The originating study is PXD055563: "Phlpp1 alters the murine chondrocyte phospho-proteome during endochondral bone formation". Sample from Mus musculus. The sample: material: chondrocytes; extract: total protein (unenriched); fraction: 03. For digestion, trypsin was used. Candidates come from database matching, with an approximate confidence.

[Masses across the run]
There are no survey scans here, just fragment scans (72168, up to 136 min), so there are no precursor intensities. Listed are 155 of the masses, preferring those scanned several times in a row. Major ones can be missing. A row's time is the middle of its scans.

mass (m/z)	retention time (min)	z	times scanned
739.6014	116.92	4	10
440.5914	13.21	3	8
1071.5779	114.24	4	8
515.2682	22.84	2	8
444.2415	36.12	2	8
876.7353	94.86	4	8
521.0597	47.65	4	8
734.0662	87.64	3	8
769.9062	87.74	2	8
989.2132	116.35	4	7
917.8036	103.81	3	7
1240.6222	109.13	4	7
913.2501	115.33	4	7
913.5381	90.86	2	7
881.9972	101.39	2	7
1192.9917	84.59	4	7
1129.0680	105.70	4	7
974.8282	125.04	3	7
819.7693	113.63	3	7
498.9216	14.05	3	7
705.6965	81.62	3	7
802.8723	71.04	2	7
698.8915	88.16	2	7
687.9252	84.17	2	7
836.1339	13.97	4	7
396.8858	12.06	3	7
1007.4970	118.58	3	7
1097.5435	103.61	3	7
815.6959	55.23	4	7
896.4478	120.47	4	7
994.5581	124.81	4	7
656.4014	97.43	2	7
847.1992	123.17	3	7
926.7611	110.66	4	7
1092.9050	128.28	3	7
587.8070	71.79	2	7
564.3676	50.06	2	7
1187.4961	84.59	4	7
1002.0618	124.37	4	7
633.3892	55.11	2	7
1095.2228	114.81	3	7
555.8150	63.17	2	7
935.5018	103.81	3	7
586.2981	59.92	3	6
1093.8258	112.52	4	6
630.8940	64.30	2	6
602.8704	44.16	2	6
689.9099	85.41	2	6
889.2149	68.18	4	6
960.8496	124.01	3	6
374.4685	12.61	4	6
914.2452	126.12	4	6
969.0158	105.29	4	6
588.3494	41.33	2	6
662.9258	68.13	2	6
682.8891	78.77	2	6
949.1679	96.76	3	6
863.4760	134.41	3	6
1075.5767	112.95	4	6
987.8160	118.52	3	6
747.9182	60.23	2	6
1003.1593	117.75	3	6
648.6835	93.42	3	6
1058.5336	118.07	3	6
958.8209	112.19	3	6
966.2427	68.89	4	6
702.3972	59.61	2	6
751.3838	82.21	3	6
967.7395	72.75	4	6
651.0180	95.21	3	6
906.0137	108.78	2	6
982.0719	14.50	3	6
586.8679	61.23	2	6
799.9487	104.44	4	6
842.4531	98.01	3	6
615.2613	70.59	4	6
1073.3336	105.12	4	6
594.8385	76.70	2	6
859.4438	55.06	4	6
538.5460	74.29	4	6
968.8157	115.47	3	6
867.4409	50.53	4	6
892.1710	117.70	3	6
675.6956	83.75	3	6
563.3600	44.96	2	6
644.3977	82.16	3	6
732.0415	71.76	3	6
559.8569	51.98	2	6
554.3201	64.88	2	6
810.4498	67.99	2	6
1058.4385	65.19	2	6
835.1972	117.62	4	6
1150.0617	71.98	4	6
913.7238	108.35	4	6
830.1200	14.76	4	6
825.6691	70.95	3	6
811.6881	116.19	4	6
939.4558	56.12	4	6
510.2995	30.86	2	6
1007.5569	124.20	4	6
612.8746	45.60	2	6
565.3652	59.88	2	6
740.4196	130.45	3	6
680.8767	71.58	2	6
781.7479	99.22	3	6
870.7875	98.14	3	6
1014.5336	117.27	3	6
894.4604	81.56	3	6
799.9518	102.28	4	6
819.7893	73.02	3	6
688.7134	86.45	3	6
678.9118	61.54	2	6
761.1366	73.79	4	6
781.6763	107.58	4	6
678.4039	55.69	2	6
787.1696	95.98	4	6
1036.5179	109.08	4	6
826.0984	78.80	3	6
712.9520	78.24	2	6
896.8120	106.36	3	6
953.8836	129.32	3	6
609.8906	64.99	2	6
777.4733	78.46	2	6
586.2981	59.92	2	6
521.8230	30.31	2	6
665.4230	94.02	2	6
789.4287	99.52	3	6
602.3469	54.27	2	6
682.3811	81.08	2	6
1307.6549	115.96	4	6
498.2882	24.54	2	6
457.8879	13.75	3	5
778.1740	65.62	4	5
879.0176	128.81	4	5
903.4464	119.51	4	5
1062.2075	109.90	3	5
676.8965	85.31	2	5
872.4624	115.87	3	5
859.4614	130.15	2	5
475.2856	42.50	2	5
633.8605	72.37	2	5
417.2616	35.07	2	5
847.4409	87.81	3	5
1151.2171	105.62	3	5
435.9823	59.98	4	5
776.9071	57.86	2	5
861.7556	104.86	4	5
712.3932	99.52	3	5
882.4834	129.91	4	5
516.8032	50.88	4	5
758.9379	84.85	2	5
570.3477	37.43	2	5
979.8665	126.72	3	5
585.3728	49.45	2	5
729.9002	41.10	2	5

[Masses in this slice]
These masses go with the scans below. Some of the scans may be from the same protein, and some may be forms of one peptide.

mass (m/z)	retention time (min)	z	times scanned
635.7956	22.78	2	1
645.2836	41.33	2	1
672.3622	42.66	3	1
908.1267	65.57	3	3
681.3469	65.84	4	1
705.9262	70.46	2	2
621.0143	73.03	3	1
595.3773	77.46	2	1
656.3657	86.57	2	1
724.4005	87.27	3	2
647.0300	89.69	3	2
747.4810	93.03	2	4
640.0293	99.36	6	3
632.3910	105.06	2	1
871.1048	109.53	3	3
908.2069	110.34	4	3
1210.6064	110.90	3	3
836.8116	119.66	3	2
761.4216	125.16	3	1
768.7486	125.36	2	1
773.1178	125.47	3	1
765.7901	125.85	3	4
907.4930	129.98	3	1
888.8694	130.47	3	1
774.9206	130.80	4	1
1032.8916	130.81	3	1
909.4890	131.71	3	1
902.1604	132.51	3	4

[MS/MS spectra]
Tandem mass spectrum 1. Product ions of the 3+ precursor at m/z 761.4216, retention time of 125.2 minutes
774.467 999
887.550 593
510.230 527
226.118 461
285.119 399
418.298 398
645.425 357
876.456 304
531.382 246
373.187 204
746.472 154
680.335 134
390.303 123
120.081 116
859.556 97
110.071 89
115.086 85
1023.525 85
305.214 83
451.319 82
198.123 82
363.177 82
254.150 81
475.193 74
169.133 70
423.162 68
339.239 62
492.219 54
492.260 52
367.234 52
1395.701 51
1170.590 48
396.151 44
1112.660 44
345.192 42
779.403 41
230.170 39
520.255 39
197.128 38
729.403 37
Top hit: [+304.2071]-IINELPQFFPVGLPQHE (near certain)
Fragment matches:
  110.071 Imm-H
  120.081 Imm-F
  169.133 internal PV-28
  197.128 internal PV
  198.123 internal PQ-28
  226.118 internal PQ
  254.150 internal PVG
  285.119 y2
  305.214 tag ion
  363.177 internal PQH
  367.234 internal PVGL
  373.187 internal PQF
  390.303 a1
  396.151 y3-17
  418.298 b1
  492.219 y4-18
  510.230 y4
  520.255 internal PQFF
  531.382 b2
  645.425 b3
  680.335 y6
  746.472 a4
  774.467 b4
  779.403 y7
  859.556 a5
  876.456 y8
  887.550 b5
  1023.525 y9
  1112.660 b7
  1170.590 y10
  1395.701 y12

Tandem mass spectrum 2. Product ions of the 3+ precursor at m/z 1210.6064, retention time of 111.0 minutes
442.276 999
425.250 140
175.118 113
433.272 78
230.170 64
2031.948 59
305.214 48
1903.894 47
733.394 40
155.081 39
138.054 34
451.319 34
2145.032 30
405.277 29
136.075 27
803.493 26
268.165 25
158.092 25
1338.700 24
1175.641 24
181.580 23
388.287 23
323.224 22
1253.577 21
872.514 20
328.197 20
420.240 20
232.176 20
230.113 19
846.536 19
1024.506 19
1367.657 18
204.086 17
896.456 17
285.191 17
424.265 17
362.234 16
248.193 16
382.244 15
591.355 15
Top hit: [+304.2071]-QWNYK[+304.2071]DDDDDQLFYTQLYLDPGLR (very likely)
Fragment matches:
  136.075 Imm-Y
  155.081 internal PG
  158.092 y1-17
  175.118 y1
  230.113 internal TQ
  268.165 internal PGL
  305.214 tag ion
  328.197 y3-17
  405.277 a1
  424.265 y4-18
  425.250 y4-17
  433.272 b1
  442.276 y4
  591.355 a2
  733.394 b3
  896.456 b4
  1175.641 y10
  1338.700 y11
  1903.894 b10
  2031.948 b11
  2145.032 b12

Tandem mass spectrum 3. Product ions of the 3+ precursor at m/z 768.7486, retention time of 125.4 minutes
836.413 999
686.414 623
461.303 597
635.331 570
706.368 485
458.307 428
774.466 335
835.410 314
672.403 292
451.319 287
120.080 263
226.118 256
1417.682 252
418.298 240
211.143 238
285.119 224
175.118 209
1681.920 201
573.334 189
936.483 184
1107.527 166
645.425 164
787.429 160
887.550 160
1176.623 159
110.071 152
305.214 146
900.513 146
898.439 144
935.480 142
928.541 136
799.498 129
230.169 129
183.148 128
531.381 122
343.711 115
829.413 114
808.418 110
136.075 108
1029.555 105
Top hit: no reliable match

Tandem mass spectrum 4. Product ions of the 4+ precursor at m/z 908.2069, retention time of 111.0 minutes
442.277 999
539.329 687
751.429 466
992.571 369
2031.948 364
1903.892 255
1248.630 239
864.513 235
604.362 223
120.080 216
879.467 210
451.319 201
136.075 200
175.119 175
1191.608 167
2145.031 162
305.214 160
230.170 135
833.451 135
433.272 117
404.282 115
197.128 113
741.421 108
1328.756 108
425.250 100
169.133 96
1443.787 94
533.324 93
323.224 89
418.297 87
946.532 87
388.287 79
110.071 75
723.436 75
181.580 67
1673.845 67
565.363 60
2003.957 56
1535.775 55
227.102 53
Same neutral mass as scan 2, in a different charge state and at about the same time. Shared peaks include scan 2's b1, b10, b11, b12, y1 and y4.
Top hit: [+304.2071]-QWNYK[+304.2071]DDDDDQLFYTQLYLDPGLR (very likely)
Fragment matches:
  120.080 Imm-F
  136.075 Imm-Y
  175.119 y1
  305.214 tag ion
  425.250 y4-17
  433.272 b1
  442.277 y4
  833.451 y7
  946.532 y8
  1328.756 b5
  1443.787 b6
  1673.845 b8
  1903.892 b10
  2003.957 a11
  2031.948 b11
  2145.031 b12

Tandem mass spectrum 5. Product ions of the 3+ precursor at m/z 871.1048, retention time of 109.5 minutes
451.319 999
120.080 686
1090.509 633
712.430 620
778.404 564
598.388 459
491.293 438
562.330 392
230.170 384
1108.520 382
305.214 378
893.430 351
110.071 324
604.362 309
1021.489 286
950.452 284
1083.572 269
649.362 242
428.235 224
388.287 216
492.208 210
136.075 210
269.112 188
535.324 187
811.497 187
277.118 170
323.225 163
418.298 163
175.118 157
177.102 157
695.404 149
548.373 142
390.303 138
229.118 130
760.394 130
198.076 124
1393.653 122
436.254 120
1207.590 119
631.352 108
Top hit: [+304.2071]-WASEN[+0.9840]GASVEGFEMVNFK[+304.2071] (near certain)
Fragment matches:
  120.080 Imm-F
  229.118 internal VE
  277.118 internal FE
  305.214 tag ion
  451.319 y1
  491.293 b1
  562.330 b2
  598.388 y2
  631.352 b3-18
  649.362 b3
  695.404 y3-17
  712.430 y3
  760.394 b4-18
  778.404 b4
  811.497 y4
  893.430 b5
  950.452 b6
  1021.489 b7
  1090.509 b8-18
  1108.520 b8
  1207.590 b9
  1393.653 b11

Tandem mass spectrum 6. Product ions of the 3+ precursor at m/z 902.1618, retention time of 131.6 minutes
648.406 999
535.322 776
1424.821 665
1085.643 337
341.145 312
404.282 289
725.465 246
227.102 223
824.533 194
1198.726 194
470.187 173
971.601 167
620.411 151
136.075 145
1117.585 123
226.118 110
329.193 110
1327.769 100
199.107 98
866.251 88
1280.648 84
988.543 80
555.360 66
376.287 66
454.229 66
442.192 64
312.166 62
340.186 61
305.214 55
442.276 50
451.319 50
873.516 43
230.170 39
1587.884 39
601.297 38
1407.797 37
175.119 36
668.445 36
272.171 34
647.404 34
Top hit: [+304.2071]-VMIPQDEYPEINFVGLLIGPR (near certain)
Fragment matches:
  136.075 Imm-Y
  175.119 y1
  199.107 internal PE-28
  226.118 internal PQ
  227.102 internal PE
  272.171 y2
  305.214 tag ion
  312.166 y3-17
  329.193 y3
  340.186 internal PEI
  341.145 internal PQD
  376.287 a1
  404.282 b1
  442.276 y4
  454.229 internal IPQD
  470.187 internal PQDE
  535.322 b2
  555.360 y5
  601.297 internal PEINF
  620.411 a3
  648.406 b3
  668.445 y6
  725.465 y7
  824.533 y8
  873.516 b5
  971.601 y9
  988.543 b6
  1085.643 y10
  1117.585 b7
  1198.726 y11
  1280.648 b8
  1327.769 y12
  1407.797 y13-17
  1424.821 y13
  1587.884 y14

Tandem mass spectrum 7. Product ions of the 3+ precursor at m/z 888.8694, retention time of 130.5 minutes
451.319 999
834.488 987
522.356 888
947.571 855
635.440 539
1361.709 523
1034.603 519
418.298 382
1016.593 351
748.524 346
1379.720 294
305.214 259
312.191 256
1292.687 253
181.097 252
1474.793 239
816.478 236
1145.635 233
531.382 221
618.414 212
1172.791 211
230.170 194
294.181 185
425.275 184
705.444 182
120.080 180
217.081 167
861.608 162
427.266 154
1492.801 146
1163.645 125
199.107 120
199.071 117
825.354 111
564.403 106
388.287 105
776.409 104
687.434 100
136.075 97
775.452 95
Top hit: [+304.2071]-ILSSELSEESLPTLLLIAK[+304.2071] (near certain)
Fragment matches:
  181.097 internal PT-18
  199.071 internal SE-18
  199.107 internal PT
  217.081 internal SE
  294.181 internal LPT-18
  305.214 tag ion
  312.191 internal LPT
  418.298 b1
  425.275 internal LPTL
  451.319 y1
  522.356 y2
  531.382 b2
  618.414 b3
  635.440 y3
  687.434 b4-18
  705.444 b4
  748.524 y4
  816.478 b5-18
  834.488 b5
  861.608 y5
  947.571 b6
  1016.593 b7-18
  1034.603 b7
  1145.635 b8-18
  1163.645 b8
  1172.791 y8
  1292.687 b9
  1361.709 b10-18
  1379.720 b10
  1474.793 b11-18
  1492.801 b11

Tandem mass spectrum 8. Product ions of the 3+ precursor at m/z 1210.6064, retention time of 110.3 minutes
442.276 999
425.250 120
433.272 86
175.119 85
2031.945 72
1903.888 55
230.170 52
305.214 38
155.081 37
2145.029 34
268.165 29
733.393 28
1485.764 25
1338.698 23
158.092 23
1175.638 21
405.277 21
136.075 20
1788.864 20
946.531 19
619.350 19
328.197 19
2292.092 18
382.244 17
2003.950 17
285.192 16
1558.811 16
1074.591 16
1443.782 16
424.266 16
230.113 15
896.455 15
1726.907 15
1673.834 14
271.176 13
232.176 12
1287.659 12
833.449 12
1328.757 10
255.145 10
Same precursor as scan 2. Shared peaks include that scan's b4, b10, b11, b12, y1, y4, y10 and y11.
Top hit: [+304.2071]-QWNYK[+304.2071]DDDDDQLFYTQLYLDPGLR (near certain)
Fragment matches:
  136.075 Imm-Y
  155.081 internal PG
  158.092 y1-17
  175.119 y1
  230.113 internal TQ
  268.165 internal PGL
  271.176 y2-17
  305.214 tag ion
  328.197 y3-17
  405.277 a1
  424.266 y4-18
  425.250 y4-17
  433.272 b1
  442.276 y4
  619.350 b2
  733.393 b3
  833.449 y7
  896.455 b4
  946.531 y8
  1074.591 y9
  1175.638 y10
  1328.757 b5
  1338.698 y11
  1443.782 b6
  1485.764 y12
  1558.811 b7
  1673.834 b8
  1726.907 y14
  1788.864 b9
  1903.888 b10
  2003.950 a11
  2031.945 b11
  2145.029 b12
  2292.092 b13

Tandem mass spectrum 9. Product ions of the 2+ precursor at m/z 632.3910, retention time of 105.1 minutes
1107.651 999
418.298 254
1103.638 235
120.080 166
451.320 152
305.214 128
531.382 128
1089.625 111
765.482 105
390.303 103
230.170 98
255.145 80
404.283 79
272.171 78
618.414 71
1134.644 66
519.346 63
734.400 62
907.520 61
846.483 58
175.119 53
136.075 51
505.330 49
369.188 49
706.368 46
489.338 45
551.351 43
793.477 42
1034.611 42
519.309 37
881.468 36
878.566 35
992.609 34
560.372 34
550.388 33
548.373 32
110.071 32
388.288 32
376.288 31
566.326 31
Top hit: [+304.2071]-LSLFLNPR (near certain)
Fragment matches:
  120.080 Imm-F
  175.119 y1
  255.145 y2-17
  272.171 y2
  305.214 tag ion
  369.188 y3-17
  390.303 a1
  418.298 b1
  505.330 b2
  618.414 b3
  765.482 b4
  846.483 y7
  878.566 b5
  992.609 b6

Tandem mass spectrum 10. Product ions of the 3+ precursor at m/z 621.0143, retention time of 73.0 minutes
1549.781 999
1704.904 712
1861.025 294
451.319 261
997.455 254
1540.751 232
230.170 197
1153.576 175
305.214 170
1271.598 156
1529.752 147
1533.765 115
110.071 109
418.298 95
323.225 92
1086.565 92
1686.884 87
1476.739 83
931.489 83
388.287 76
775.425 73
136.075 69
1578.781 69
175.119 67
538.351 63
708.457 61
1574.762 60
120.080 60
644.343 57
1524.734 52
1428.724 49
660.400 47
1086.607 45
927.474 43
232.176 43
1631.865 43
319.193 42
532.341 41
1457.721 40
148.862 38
Top hit: no reliable match

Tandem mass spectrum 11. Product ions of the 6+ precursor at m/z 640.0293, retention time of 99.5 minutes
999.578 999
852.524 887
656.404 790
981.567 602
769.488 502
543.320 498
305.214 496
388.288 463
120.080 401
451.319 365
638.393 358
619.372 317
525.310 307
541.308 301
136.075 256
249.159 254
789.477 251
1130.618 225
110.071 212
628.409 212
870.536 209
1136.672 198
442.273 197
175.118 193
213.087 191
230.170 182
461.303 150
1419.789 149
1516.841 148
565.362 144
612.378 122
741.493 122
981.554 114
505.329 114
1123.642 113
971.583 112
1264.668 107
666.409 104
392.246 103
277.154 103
Top hit: [+304.2071]-HTLITEMVALNPDFK[+304.2071]PPADYK[+304.2071]PPATR (very likely)
Fragment matches:
  110.071 Imm-H
  120.080 Imm-F
  136.075 Imm-Y
  175.118 y1
  213.087 internal PD
  305.214 tag ion
  442.273 b1
  525.310 b2-18
  541.308 y5
  543.320 b2
  628.409 a3
  638.393 b3-18
  656.404 b3
  741.493 a4
  769.488 b4
  852.524 b5-18
  870.536 b5
  971.583 a6
  981.567 b6-18
  999.578 b6
  1130.618 b7
  1136.672 y7
  1419.789 y10
  1516.841 y11

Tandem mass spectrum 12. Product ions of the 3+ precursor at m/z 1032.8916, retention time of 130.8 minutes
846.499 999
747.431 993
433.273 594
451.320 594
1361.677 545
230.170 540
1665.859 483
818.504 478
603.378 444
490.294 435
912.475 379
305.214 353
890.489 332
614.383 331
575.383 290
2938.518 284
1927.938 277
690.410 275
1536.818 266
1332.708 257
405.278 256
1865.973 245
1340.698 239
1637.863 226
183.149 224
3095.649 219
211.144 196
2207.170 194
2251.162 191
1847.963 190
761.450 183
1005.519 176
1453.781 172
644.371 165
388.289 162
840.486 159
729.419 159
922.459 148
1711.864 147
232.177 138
Top hit: [+304.2071]-QGLSGVPILSEEELSLLDEFYK[+304.2071] and a sodium ion in place of a proton (+21.982 Da), position not fixed by the fragments (very likely)
Fragment matches:
  183.149 internal PI-28
  211.144 internal PI
  305.214 tag ion
  405.278 a1
  433.273 b1
  451.320 y1
  490.294 b2
  575.383 a3
  603.378 b3
  614.383 y2
  690.410 b4
  729.419 b5-18
  747.431 b5
  761.450 y3
  818.504 a6
  846.499 b6
  890.489 y4
  1005.519 y5
  1332.708 y21(2+)
  1536.818 b12
  1637.863 a13
  1665.859 b13
  1847.963 b15-18
  1865.973 b15
  1927.938 y13
  2207.170 b18
  2251.162 y16

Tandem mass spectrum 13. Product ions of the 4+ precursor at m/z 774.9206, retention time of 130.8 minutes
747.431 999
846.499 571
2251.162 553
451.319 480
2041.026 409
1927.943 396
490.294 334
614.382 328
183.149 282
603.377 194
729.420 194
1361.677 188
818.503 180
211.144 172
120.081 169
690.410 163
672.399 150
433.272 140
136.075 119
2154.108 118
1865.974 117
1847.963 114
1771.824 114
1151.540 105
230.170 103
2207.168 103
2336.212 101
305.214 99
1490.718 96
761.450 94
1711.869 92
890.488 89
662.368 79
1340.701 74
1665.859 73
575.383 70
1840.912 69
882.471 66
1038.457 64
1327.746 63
The same neutral mass as scan 12, in a different charge state and at about the same time. A modification may sit on another residue here, which would move the fragments between the two sites. Shared peaks include scan 12's b15, b18, y1, y2, y3, y4, y13 and y16.
Top hit: [+304.2071]-QGLSGVPILSEEELSLLDEFYK[+304.2071] + a sodium ion in place of a proton (+21.982 Da) (site open) (very likely)
Fragment matches:
  120.081 Imm-F
  136.075 Imm-Y
  183.149 internal PI-28
  211.144 internal PI
  305.214 tag ion
  433.272 b1
  451.319 y1
  490.294 b2
  575.383 a3
  603.377 b3
  614.382 y2
  672.399 b4-18
  690.410 b4
  729.420 b5-18
  747.431 b5
  761.450 y3
  818.503 a6
  846.499 b6
  890.488 y4
  1665.859 b13
  1711.869 y11
  1840.912 y12
  1847.963 b15-18
  1865.974 b15
  1927.943 y13
  2041.026 y14
  2154.108 y15
  2207.168 b18
  2251.162 y16
  2336.212 b19

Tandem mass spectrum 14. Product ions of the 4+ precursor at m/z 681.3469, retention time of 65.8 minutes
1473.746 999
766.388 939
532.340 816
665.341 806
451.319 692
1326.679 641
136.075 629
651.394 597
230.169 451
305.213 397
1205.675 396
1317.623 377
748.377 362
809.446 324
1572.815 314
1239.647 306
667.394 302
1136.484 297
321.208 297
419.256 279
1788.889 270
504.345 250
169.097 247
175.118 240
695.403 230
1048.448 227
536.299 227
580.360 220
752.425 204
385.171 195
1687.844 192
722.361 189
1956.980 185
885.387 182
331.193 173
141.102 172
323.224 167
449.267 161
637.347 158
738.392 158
Top hit: [+304.2071]-GSSETPATDVFSSTEEGEK[+304.2071]R (near certain)
Fragment matches:
  175.118 y1
  305.213 tag ion
  385.171 internal PATD
  449.267 b2
  536.299 b3
  637.347 a4
  665.341 b4
  738.392 a5
  748.377 b5-18
  766.388 b5
  1239.647 y8
  1326.679 y9
  1473.746 y10
  1572.815 y11
  1687.844 y12
  1788.889 y13
  1956.980 y15

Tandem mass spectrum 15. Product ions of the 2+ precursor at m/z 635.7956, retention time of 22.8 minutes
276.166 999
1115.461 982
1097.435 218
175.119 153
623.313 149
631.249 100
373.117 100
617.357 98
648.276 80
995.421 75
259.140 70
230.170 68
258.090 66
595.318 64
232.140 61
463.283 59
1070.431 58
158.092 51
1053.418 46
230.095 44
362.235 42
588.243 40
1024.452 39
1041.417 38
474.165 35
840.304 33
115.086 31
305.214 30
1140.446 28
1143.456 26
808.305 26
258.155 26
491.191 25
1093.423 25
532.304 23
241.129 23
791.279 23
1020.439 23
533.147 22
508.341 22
Top hit: [+304.2071]-GTC[+57.0215]PC[+57.0215]DTR (near certain)
Fragment matches:
  158.092 y1-17
  175.119 y1
  230.095 internal C[+57.0215]P-28
  258.090 internal C[+57.0215]P
  258.155 y2-18
  259.140 y2-17
  276.166 y2
  305.214 tag ion
  362.235 b1
  373.117 internal PC[+57.0215]D
  463.283 b2
  474.165 internal PC[+57.0215]DT
  533.147 internal C[+57.0215]PC[+57.0215]D
  595.318 a3
  623.313 b3
  631.249 y5-17
  648.276 y5
  791.279 y6-17
  808.305 y6
  995.421 b6

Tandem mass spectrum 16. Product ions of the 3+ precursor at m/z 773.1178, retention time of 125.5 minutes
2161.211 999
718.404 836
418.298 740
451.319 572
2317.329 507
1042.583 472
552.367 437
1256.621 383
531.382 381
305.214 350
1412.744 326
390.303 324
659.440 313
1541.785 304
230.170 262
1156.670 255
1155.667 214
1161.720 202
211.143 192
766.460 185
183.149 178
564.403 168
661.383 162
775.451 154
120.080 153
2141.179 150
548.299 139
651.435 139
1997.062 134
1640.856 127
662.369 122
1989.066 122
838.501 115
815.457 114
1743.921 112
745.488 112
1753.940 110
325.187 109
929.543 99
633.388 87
Top hit: [+304.2071]-IFQNLNGALDEVILK[+304.2071] + a sodium ion in place of a proton (+21.982 Da) (site open) (toss-up)
Fragment matches:
  120.080 Imm-F
  305.214 tag ion
  390.303 a1
  418.298 b1
  451.319 y1
  564.403 y2
  1412.744 b10
  1541.785 b11
  1640.856 b12
  1753.940 b13
  2317.329 precursor

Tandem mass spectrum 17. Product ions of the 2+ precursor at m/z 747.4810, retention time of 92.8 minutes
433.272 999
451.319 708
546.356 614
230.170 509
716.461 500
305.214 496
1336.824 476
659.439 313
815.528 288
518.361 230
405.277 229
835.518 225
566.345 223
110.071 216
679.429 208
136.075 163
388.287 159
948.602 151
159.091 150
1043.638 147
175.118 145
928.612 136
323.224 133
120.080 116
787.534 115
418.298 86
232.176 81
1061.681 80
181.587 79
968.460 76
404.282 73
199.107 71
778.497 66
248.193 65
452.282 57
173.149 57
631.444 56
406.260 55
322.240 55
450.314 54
Top hit: [+304.2071]-QILGVIDK[+304.2071] (near certain)
Fragment matches:
  305.214 tag ion
  405.277 a1
  433.272 b1
  451.319 y1
  518.361 a2
  546.356 b2
  566.345 y2
  631.444 a3
  659.439 b3
  679.429 y3
  716.461 b4
  778.497 y4
  787.534 a5
  815.528 b5
  835.518 y5
  928.612 b6
  948.602 y6
  1043.638 b7
  1061.681 y7

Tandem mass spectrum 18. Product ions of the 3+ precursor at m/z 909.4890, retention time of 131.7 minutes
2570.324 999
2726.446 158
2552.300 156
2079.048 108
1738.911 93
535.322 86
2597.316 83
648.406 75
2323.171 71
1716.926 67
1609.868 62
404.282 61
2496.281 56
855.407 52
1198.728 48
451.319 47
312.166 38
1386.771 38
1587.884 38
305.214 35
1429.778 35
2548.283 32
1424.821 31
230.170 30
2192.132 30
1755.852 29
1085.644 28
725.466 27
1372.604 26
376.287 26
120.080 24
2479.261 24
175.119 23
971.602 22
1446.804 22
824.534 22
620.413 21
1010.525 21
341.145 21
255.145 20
Compared with scan 6, the neutral mass is about 21.98 Da heavier. Recurring here: that scan's y1, y7, y8, y9, y10, y11, y13 and y14.
Top hit: [+304.2071]-VMIPQDEYPEINFVGLLIGPR, carrying a sodium ion in place of a proton (+21.982 Da) at an undetermined site (very likely)
Fragment matches:
  120.080 Imm-F
  175.119 y1
  255.145 y2-17
  305.214 tag ion
  312.166 y3-17
  341.145 internal PQD
  376.287 a1
  404.282 b1
  535.322 b2
  620.413 a3
  648.406 b3
  725.466 y7
  824.534 y8
  971.602 y9
  1085.644 y10
  1198.728 y11
  1424.821 y13
  1587.884 y14
  1738.911 y15
  1755.852 b12
  2079.048 y18
  2192.132 y19
  2323.171 y20
  2726.446 precursor

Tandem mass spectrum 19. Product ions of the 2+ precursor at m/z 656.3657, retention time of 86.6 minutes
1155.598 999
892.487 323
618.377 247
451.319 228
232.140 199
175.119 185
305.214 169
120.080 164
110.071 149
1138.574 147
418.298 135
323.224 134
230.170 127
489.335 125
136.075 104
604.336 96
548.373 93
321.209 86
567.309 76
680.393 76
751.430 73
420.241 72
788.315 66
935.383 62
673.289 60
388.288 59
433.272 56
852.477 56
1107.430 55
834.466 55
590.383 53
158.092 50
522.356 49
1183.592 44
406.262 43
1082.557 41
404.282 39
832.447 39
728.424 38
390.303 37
Top hit: [+304.2071]-DFLATVEGR (near certain)
Fragment matches:
  120.080 Imm-F
  158.092 y1-17
  175.119 y1
  232.140 y2
  305.214 tag ion
  420.241 b1
  567.309 b2
  680.393 b3
  751.430 b4
  834.466 b5-18
  852.477 b5
  892.487 y8

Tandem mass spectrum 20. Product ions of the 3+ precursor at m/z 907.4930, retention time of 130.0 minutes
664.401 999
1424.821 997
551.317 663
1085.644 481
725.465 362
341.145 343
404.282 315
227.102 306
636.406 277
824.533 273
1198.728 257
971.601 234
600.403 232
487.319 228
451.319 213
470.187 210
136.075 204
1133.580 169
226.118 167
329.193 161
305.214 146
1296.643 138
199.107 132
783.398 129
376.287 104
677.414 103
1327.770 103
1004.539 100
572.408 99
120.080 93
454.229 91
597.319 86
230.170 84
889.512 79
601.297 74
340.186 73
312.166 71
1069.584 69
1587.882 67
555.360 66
Relative to scan 6, this peptide measures about 15.99 Da heavier. The peaks in common include scan 6's y7, y8, y9, y10, y11, y12, y13 and y14. Moved by the same mass: scan 6's b2 to 551.317, b3 to 664.401, b5 to 889.512, b6 to 1004.539, b7 to 1133.580.
Top hit: [+304.2071]-VM[+15.9949]IPQDEYPEINFVGLLIGPR (near certain)
Fragment matches:
  120.080 Imm-F
  136.075 Imm-Y
  199.107 internal PE-28
  226.118 internal PQ
  227.102 internal PE
  305.214 tag ion
  312.166 y3-17
  329.193 y3
  340.186 internal PEI
  341.145 internal PQD
  376.287 a1
  404.282 b1
  454.229 internal IPQD
  470.187 internal PQDE
  487.319 b2-64
  551.317 b2
  555.360 y5
  600.403 b3-64
  601.297 internal PEINF
  636.406 a3
  664.401 b3
  725.465 y7
  824.533 y8
  889.512 b5
  971.601 y9
  1004.539 b6
  1069.584 b7-64
  1085.644 y10
  1133.580 b7
  1198.728 y11
  1296.643 b8
  1327.770 y12
  1424.821 y13
  1587.882 y14

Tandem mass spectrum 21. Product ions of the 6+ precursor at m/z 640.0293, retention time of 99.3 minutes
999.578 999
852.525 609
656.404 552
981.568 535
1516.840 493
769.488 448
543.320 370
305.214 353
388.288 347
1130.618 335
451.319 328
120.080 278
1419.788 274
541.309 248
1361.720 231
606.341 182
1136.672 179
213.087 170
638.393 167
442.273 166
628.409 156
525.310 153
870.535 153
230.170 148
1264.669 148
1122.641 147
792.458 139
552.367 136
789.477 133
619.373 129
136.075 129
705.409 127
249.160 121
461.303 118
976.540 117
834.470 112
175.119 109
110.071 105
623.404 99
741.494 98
Same precursor as scan 11 and at about the same time. The peaks in common include scan 11's b5, b6, b7, y1, y5, y7, y10 and y11.
Top hit: [+304.2071]-HTLITEMVALNPDFK[+304.2071]PPADYK[+304.2071]PPATR (very likely)
Fragment matches:
  110.071 Imm-H
  120.080 Imm-F
  136.075 Imm-Y
  175.119 y1
  213.087 internal PD
  305.214 tag ion
  442.273 b1
  525.310 b2-18
  541.309 y5
  543.320 b2
  606.341 b8-18(2+)
  628.409 a3
  638.393 b3-18
  656.404 b3
  741.494 a4
  769.488 b4
  792.458 internal PDFK[+304.2071]
  852.525 b5-18
  870.535 b5
  976.540 internal PPADYK[+304.2071]
  981.568 b6-18
  999.578 b6
  1130.618 b7
  1136.672 y7
  1419.788 y10
  1516.840 y11

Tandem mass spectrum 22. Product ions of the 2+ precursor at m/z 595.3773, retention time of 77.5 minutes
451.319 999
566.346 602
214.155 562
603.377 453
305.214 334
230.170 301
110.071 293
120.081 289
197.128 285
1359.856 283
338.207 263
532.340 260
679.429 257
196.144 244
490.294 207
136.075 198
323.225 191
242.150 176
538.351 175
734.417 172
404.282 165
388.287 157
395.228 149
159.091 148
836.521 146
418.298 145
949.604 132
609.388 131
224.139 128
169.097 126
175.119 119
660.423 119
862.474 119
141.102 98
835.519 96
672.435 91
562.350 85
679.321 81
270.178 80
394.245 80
Compared with scan 17, the neutral mass is about 304.21 Da lighter. Recurring here: that scan's y1, y2, y3 and y5. Shifted by that mass: that scan's b2 to 242.150.
Top hit: QILGVIDK[+304.2071] (near certain)
Fragment matches:
  214.155 a2
  224.139 b2-18
  242.150 b2
  270.178 internal LGV
  305.214 tag ion
  338.207 b3-17
  394.245 b4-18
  395.228 b4-17
  451.319 y1
  566.346 y2
  679.429 y3
  835.519 y5

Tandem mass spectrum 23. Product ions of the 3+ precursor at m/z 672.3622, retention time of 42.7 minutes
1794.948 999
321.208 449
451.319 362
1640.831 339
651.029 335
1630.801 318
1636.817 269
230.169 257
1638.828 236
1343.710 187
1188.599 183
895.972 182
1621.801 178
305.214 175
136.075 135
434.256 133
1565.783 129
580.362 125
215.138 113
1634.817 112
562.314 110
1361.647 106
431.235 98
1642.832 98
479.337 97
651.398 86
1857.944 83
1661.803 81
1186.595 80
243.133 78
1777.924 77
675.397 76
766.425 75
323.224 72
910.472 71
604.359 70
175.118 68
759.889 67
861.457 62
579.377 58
Top hit: [+304.2071]-EQLM[+15.9949]REEAEQK[+304.2071] (likely)
Fragment matches:
  305.214 tag ion
  434.256 b1
  451.319 y1
  562.314 b2
  579.377 y2
  651.029 precursor-64(3+)
  675.397 b3

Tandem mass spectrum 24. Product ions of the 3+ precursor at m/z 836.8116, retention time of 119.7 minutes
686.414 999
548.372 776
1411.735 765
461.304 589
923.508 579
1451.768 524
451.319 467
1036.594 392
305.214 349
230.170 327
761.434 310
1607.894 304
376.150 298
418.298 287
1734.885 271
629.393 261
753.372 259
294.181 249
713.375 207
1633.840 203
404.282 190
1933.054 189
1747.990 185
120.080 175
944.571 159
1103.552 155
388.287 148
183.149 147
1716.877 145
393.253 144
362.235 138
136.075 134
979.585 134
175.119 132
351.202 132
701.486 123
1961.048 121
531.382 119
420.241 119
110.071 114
Top hit: [+304.2071]-VLEDVREDMLETLIPK[+304.2071] (very likely)
Fragment matches:
  305.214 tag ion
  404.282 b1
  451.319 y1
  548.372 y2
  761.434 b4
  1633.840 b11
  1716.877 b12-18
  1734.885 b12
  1747.990 y12
  1933.054 a14
  1961.048 b14

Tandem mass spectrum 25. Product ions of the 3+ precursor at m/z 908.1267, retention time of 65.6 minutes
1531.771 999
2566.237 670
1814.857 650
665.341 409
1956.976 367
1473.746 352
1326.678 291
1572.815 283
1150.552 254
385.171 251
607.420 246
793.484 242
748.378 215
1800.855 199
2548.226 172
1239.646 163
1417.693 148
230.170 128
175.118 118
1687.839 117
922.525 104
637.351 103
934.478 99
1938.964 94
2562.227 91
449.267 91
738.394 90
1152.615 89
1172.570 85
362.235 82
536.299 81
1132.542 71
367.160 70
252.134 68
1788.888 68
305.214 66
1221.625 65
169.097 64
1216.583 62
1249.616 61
The same neutral mass as scan 14, at another charge and at about the same time. Shared peaks include scan 14's y1, y8, y9, y10, y11, y12, y13 and y15.
Top hit: [+304.2071]-GSSETPATDVFSSTEEGEK[+304.2071]R (near certain)
Fragment matches:
  169.097 internal PA
  175.118 y1
  305.214 tag ion
  362.235 b1
  385.171 internal PATD
  449.267 b2
  536.299 b3
  607.420 y2
  665.341 b4
  748.378 b5-18
  793.484 y4
  922.525 y5
  934.478 b7
  1132.542 b9-18
  1150.552 b9
  1152.615 y7
  1221.625 a10
  1239.646 y8
  1249.616 b10
  1326.678 y9
  1473.746 y10
  1572.815 y11
  1687.839 y12
  1788.888 y13
  1800.855 b15
  1938.964 y15-18
  1956.976 y15

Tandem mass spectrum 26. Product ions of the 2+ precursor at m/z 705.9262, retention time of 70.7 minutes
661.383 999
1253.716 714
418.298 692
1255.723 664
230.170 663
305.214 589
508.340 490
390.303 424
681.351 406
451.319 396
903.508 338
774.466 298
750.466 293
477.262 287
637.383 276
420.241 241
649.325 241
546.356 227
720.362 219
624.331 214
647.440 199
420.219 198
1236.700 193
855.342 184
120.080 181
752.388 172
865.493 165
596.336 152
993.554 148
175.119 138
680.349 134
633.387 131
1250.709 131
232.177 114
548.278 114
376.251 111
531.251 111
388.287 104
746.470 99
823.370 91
Top hit: [+304.2071]-LQDIEGK[+304.2071] (near certain)
Fragment matches:
  305.214 tag ion
  390.303 a1
  418.298 b1
  451.319 y1
  508.340 y2
  546.356 b2
  633.387 a3
  637.383 y3
  661.383 b3
  746.470 a4
  750.466 y4
  774.466 b4
  865.493 y5
  903.508 b5
  993.554 y6

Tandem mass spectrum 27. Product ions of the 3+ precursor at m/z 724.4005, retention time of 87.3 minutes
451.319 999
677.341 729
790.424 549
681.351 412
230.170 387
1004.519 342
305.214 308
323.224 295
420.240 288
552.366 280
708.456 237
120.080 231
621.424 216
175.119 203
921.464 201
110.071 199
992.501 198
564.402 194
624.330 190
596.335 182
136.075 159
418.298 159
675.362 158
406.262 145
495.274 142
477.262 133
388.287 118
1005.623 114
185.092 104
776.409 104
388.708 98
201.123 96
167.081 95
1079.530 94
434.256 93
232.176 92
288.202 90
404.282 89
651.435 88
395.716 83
Top hit: [+304.2071]-EQDIMASSPSLSGIK[+304.2071] (near certain)
Fragment matches:
  167.081 internal SP-18
  185.092 internal SP
  201.123 internal SL
  305.214 tag ion
  406.262 a1
  434.256 b1
  451.319 y1
  564.402 y2
  621.424 y3
  677.341 b3
  708.456 y4
  790.424 b4
  921.464 b5
  992.501 b6
  1005.623 y7
  1079.530 b7

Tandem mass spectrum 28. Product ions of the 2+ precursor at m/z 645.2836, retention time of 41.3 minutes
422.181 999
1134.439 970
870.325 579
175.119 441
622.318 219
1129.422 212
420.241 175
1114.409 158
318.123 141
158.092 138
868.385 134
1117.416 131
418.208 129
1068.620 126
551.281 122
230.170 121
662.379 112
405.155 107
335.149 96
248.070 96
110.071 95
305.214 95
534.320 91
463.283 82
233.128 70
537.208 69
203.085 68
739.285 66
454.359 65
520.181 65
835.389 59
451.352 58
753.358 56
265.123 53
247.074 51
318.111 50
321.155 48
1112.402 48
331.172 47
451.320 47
Top hit: [+304.2071]-DMAMDSC[+57.0215]R (near certain)
Fragment matches:
  158.092 y1-17
  175.119 y1
  203.085 internal MA
  247.074 internal MD
  248.070 internal SC[+57.0215]
  305.214 tag ion
  318.111 internal AMD
  318.123 y2-17
  335.149 y2
  405.155 y3-17
  420.241 b1
  422.181 y3
  520.181 y4-17
  537.208 y4
  551.281 b2
  622.318 b3
  739.285 y6
  753.358 b4
  868.385 b5
  870.325 y7

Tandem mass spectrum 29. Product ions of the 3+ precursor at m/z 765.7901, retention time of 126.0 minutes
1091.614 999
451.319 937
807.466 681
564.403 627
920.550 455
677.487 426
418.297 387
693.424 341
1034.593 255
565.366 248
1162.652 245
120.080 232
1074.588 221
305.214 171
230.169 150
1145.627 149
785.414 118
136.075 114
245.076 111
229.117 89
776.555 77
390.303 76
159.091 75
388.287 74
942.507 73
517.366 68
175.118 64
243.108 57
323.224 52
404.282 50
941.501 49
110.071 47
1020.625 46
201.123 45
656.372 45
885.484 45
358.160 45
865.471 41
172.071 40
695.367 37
Top hit: [+304.2071]-IFQNLNGALDEVILK[+304.2071] (near certain)
Fragment matches:
  120.080 Imm-F
  172.071 internal NG
  201.123 internal LD-28
  229.117 internal LD
  243.108 internal QN
  245.076 internal DE
  305.214 tag ion
  358.160 internal LDE
  390.303 a1
  418.297 b1
  451.319 y1
  564.403 y2
  565.366 b2
  677.487 y3
  693.424 b3
  776.555 y4
  807.466 b4
  920.550 b5
  1020.625 y6
  1034.593 b6
  1074.588 b7-17
  1091.614 b7
  1145.627 b8-17
  1162.652 b8

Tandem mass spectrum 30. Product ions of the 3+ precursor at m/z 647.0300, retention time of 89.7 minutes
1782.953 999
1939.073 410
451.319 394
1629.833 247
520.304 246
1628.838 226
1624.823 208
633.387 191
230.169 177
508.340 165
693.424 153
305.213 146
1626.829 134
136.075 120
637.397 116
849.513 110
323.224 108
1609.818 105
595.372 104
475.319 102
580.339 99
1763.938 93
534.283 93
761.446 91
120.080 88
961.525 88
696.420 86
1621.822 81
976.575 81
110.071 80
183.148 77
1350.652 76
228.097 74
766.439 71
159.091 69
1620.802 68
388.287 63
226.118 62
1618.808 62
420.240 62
Top hit: [+304.2071]-GFALVGVGSEASSK[+304.2071] + a sodium ion in place of a proton (+21.982 Da) (site open) (toss-up)
Fragment matches:
  120.080 Imm-F
  305.213 tag ion
  451.319 y1
  580.339 b3
  693.424 b4
  696.420 y4
  849.513 b6
  1939.073 precursor

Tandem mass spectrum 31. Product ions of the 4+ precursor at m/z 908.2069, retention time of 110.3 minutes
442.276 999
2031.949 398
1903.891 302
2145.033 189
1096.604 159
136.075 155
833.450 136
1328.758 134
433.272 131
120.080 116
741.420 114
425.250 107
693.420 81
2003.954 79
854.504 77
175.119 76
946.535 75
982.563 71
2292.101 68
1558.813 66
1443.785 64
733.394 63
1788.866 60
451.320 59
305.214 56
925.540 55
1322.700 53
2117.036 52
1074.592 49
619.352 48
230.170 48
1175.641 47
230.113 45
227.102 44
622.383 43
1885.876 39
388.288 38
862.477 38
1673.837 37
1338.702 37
The same precursor as scan 4. Recurring here: scan 4's b8, b10, b11, b12, y1, y4, y7 and y8.
Top hit: [+304.2071]-QWNYK[+304.2071]DDDDDQLFYTQLYLDPGLR (near certain)
Fragment matches:
  120.080 Imm-F
  136.075 Imm-Y
  175.119 y1
  230.113 internal TQ
  305.214 tag ion
  425.250 y4-17
  433.272 b1
  442.276 y4
  619.352 b2
  733.394 b3
  833.450 y7
  946.535 y8
  1074.592 y9
  1175.641 y10
  1328.758 b5
  1338.702 y11
  1443.785 b6
  1558.813 b7
  1673.837 b8
  1788.866 b9
  1885.876 b10-18
  1903.891 b10
  2003.954 a11
  2031.949 b11
  2117.036 a12
  2145.033 b12
  2292.101 b13

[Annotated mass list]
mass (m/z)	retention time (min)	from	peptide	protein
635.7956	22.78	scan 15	[+304.2071]-GTC[+57.0215]PC[+57.0215]DTR	Cacna2d1
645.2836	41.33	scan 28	[+304.2071]-DMAMDSC[+57.0215]R	Plod3
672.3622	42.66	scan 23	[+304.2071]-EQLM[+15.9949]REEAEQK[+304.2071] (uncertain)	Caprin1, if the peptide is right
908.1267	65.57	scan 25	[+304.2071]-GSSETPATDVFSSTEEGEK[+304.2071]R	Psmd12
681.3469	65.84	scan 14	[+304.2071]-GSSETPATDVFSSTEEGEK[+304.2071]R	Psmd12
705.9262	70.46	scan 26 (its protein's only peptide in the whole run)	[+304.2071]-LQDIEGK[+304.2071]	Cyp20a1 (rests on one peptide)
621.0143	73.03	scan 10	unknown	-
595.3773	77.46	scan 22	QILGVIDK[+304.2071]	Caprin1
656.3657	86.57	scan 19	[+304.2071]-DFLATVEGR	Gpkow
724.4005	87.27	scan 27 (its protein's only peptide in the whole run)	[+304.2071]-EQDIMASSPSLSGIK[+304.2071]	Prim2 (rests on one peptide)
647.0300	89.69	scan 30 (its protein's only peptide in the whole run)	[+304.2071]-GFALVGVGSEASSK[+304.2071], carrying a sodium ion in place of a proton (+21.982 Da) at an undetermined site (only a guess)	Cpsf6, if the peptide is right (rests on one peptide)
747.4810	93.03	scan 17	[+304.2071]-QILGVIDK[+304.2071]	Caprin1
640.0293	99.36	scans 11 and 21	[+304.2071]-HTLITEMVALNPDFK[+304.2071]PPADYK[+304.2071]PPATR	Sf1
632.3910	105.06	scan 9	[+304.2071]-LSLFLNPR	Myd88
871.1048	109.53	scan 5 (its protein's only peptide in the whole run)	[+304.2071]-WASEN[+0.9840]GASVEGFEMVNFK[+304.2071]	Setd3 (rests on one peptide)
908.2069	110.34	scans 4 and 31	[+304.2071]-QWNYK[+304.2071]DDDDDQLFYTQLYLDPGLR	Plod3
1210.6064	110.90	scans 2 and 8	[+304.2071]-QWNYK[+304.2071]DDDDDQLFYTQLYLDPGLR	Plod3
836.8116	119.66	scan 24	[+304.2071]-VLEDVREDMLETLIPK[+304.2071]	Gpkow
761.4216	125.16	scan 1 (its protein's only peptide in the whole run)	[+304.2071]-IINELPQFFPVGLPQHE	Rpa3 (rests on one peptide)
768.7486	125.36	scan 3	unknown	-
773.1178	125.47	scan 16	[+304.2071]-IFQNLNGALDEVILK[+304.2071] plus a sodium ion in place of a proton (+21.982 Da), site not determined (only a guess)	Plod3, if the peptide is right
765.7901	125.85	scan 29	[+304.2071]-IFQNLNGALDEVILK[+304.2071]	Plod3
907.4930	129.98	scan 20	[+304.2071]-VM[+15.9949]IPQDEYPEINFVGLLIGPR	Sf1
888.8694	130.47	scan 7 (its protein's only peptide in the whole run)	[+304.2071]-ILSSELSEESLPTLLLIAK[+304.2071]	Kntc1 (rests on one peptide)
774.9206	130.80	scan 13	[+304.2071]-QGLSGVPILSEEELSLLDEFYK[+304.2071] plus a sodium ion in place of a proton (+21.982 Da), site not determined	Caprin1
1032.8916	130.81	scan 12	[+304.2071]-QGLSGVPILSEEELSLLDEFYK[+304.2071], carrying a sodium ion in place of a proton (+21.982 Da) at an undetermined site	Caprin1
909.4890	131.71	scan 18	[+304.2071]-VMIPQDEYPEINFVGLLIGPR, carrying a sodium ion in place of a proton (+21.982 Da) at an undetermined site	Sf1
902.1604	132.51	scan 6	[+304.2071]-VMIPQDEYPEINFVGLLIGPR	Sf1

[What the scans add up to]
- Scans 2, 4, 8, 28, 29 and 31: 3 peptides of Multifunctional procollagen lysine hydroxylase and glycosyltransferase LH3 (Plod3, Q9R0E1). These scans cover residues 185-208, 221-235 and 376-383 of its 741 residues. Scan 16 may belong here too.
- Scans 6, 11, 18, 20 and 21: 2 peptides of Splicing factor 1 (Sf1, Q64213). These scans cover residues 110-135 and 140-160 of its 653 residues.
- Scans 12, 13, 17 and 22: 2 peptides of Caprin-1 (Caprin1, Q60865). These scans cover residues 54-61 and 168-189 of its 707 residues. Scan 23 may belong here too.
- Scans 19 and 24: 2 peptides of G-patch domain and KOW motifs-containing protein (Gpkow, Q56A08). These scans cover residues 45-53 and 413-428 of its 488 residues.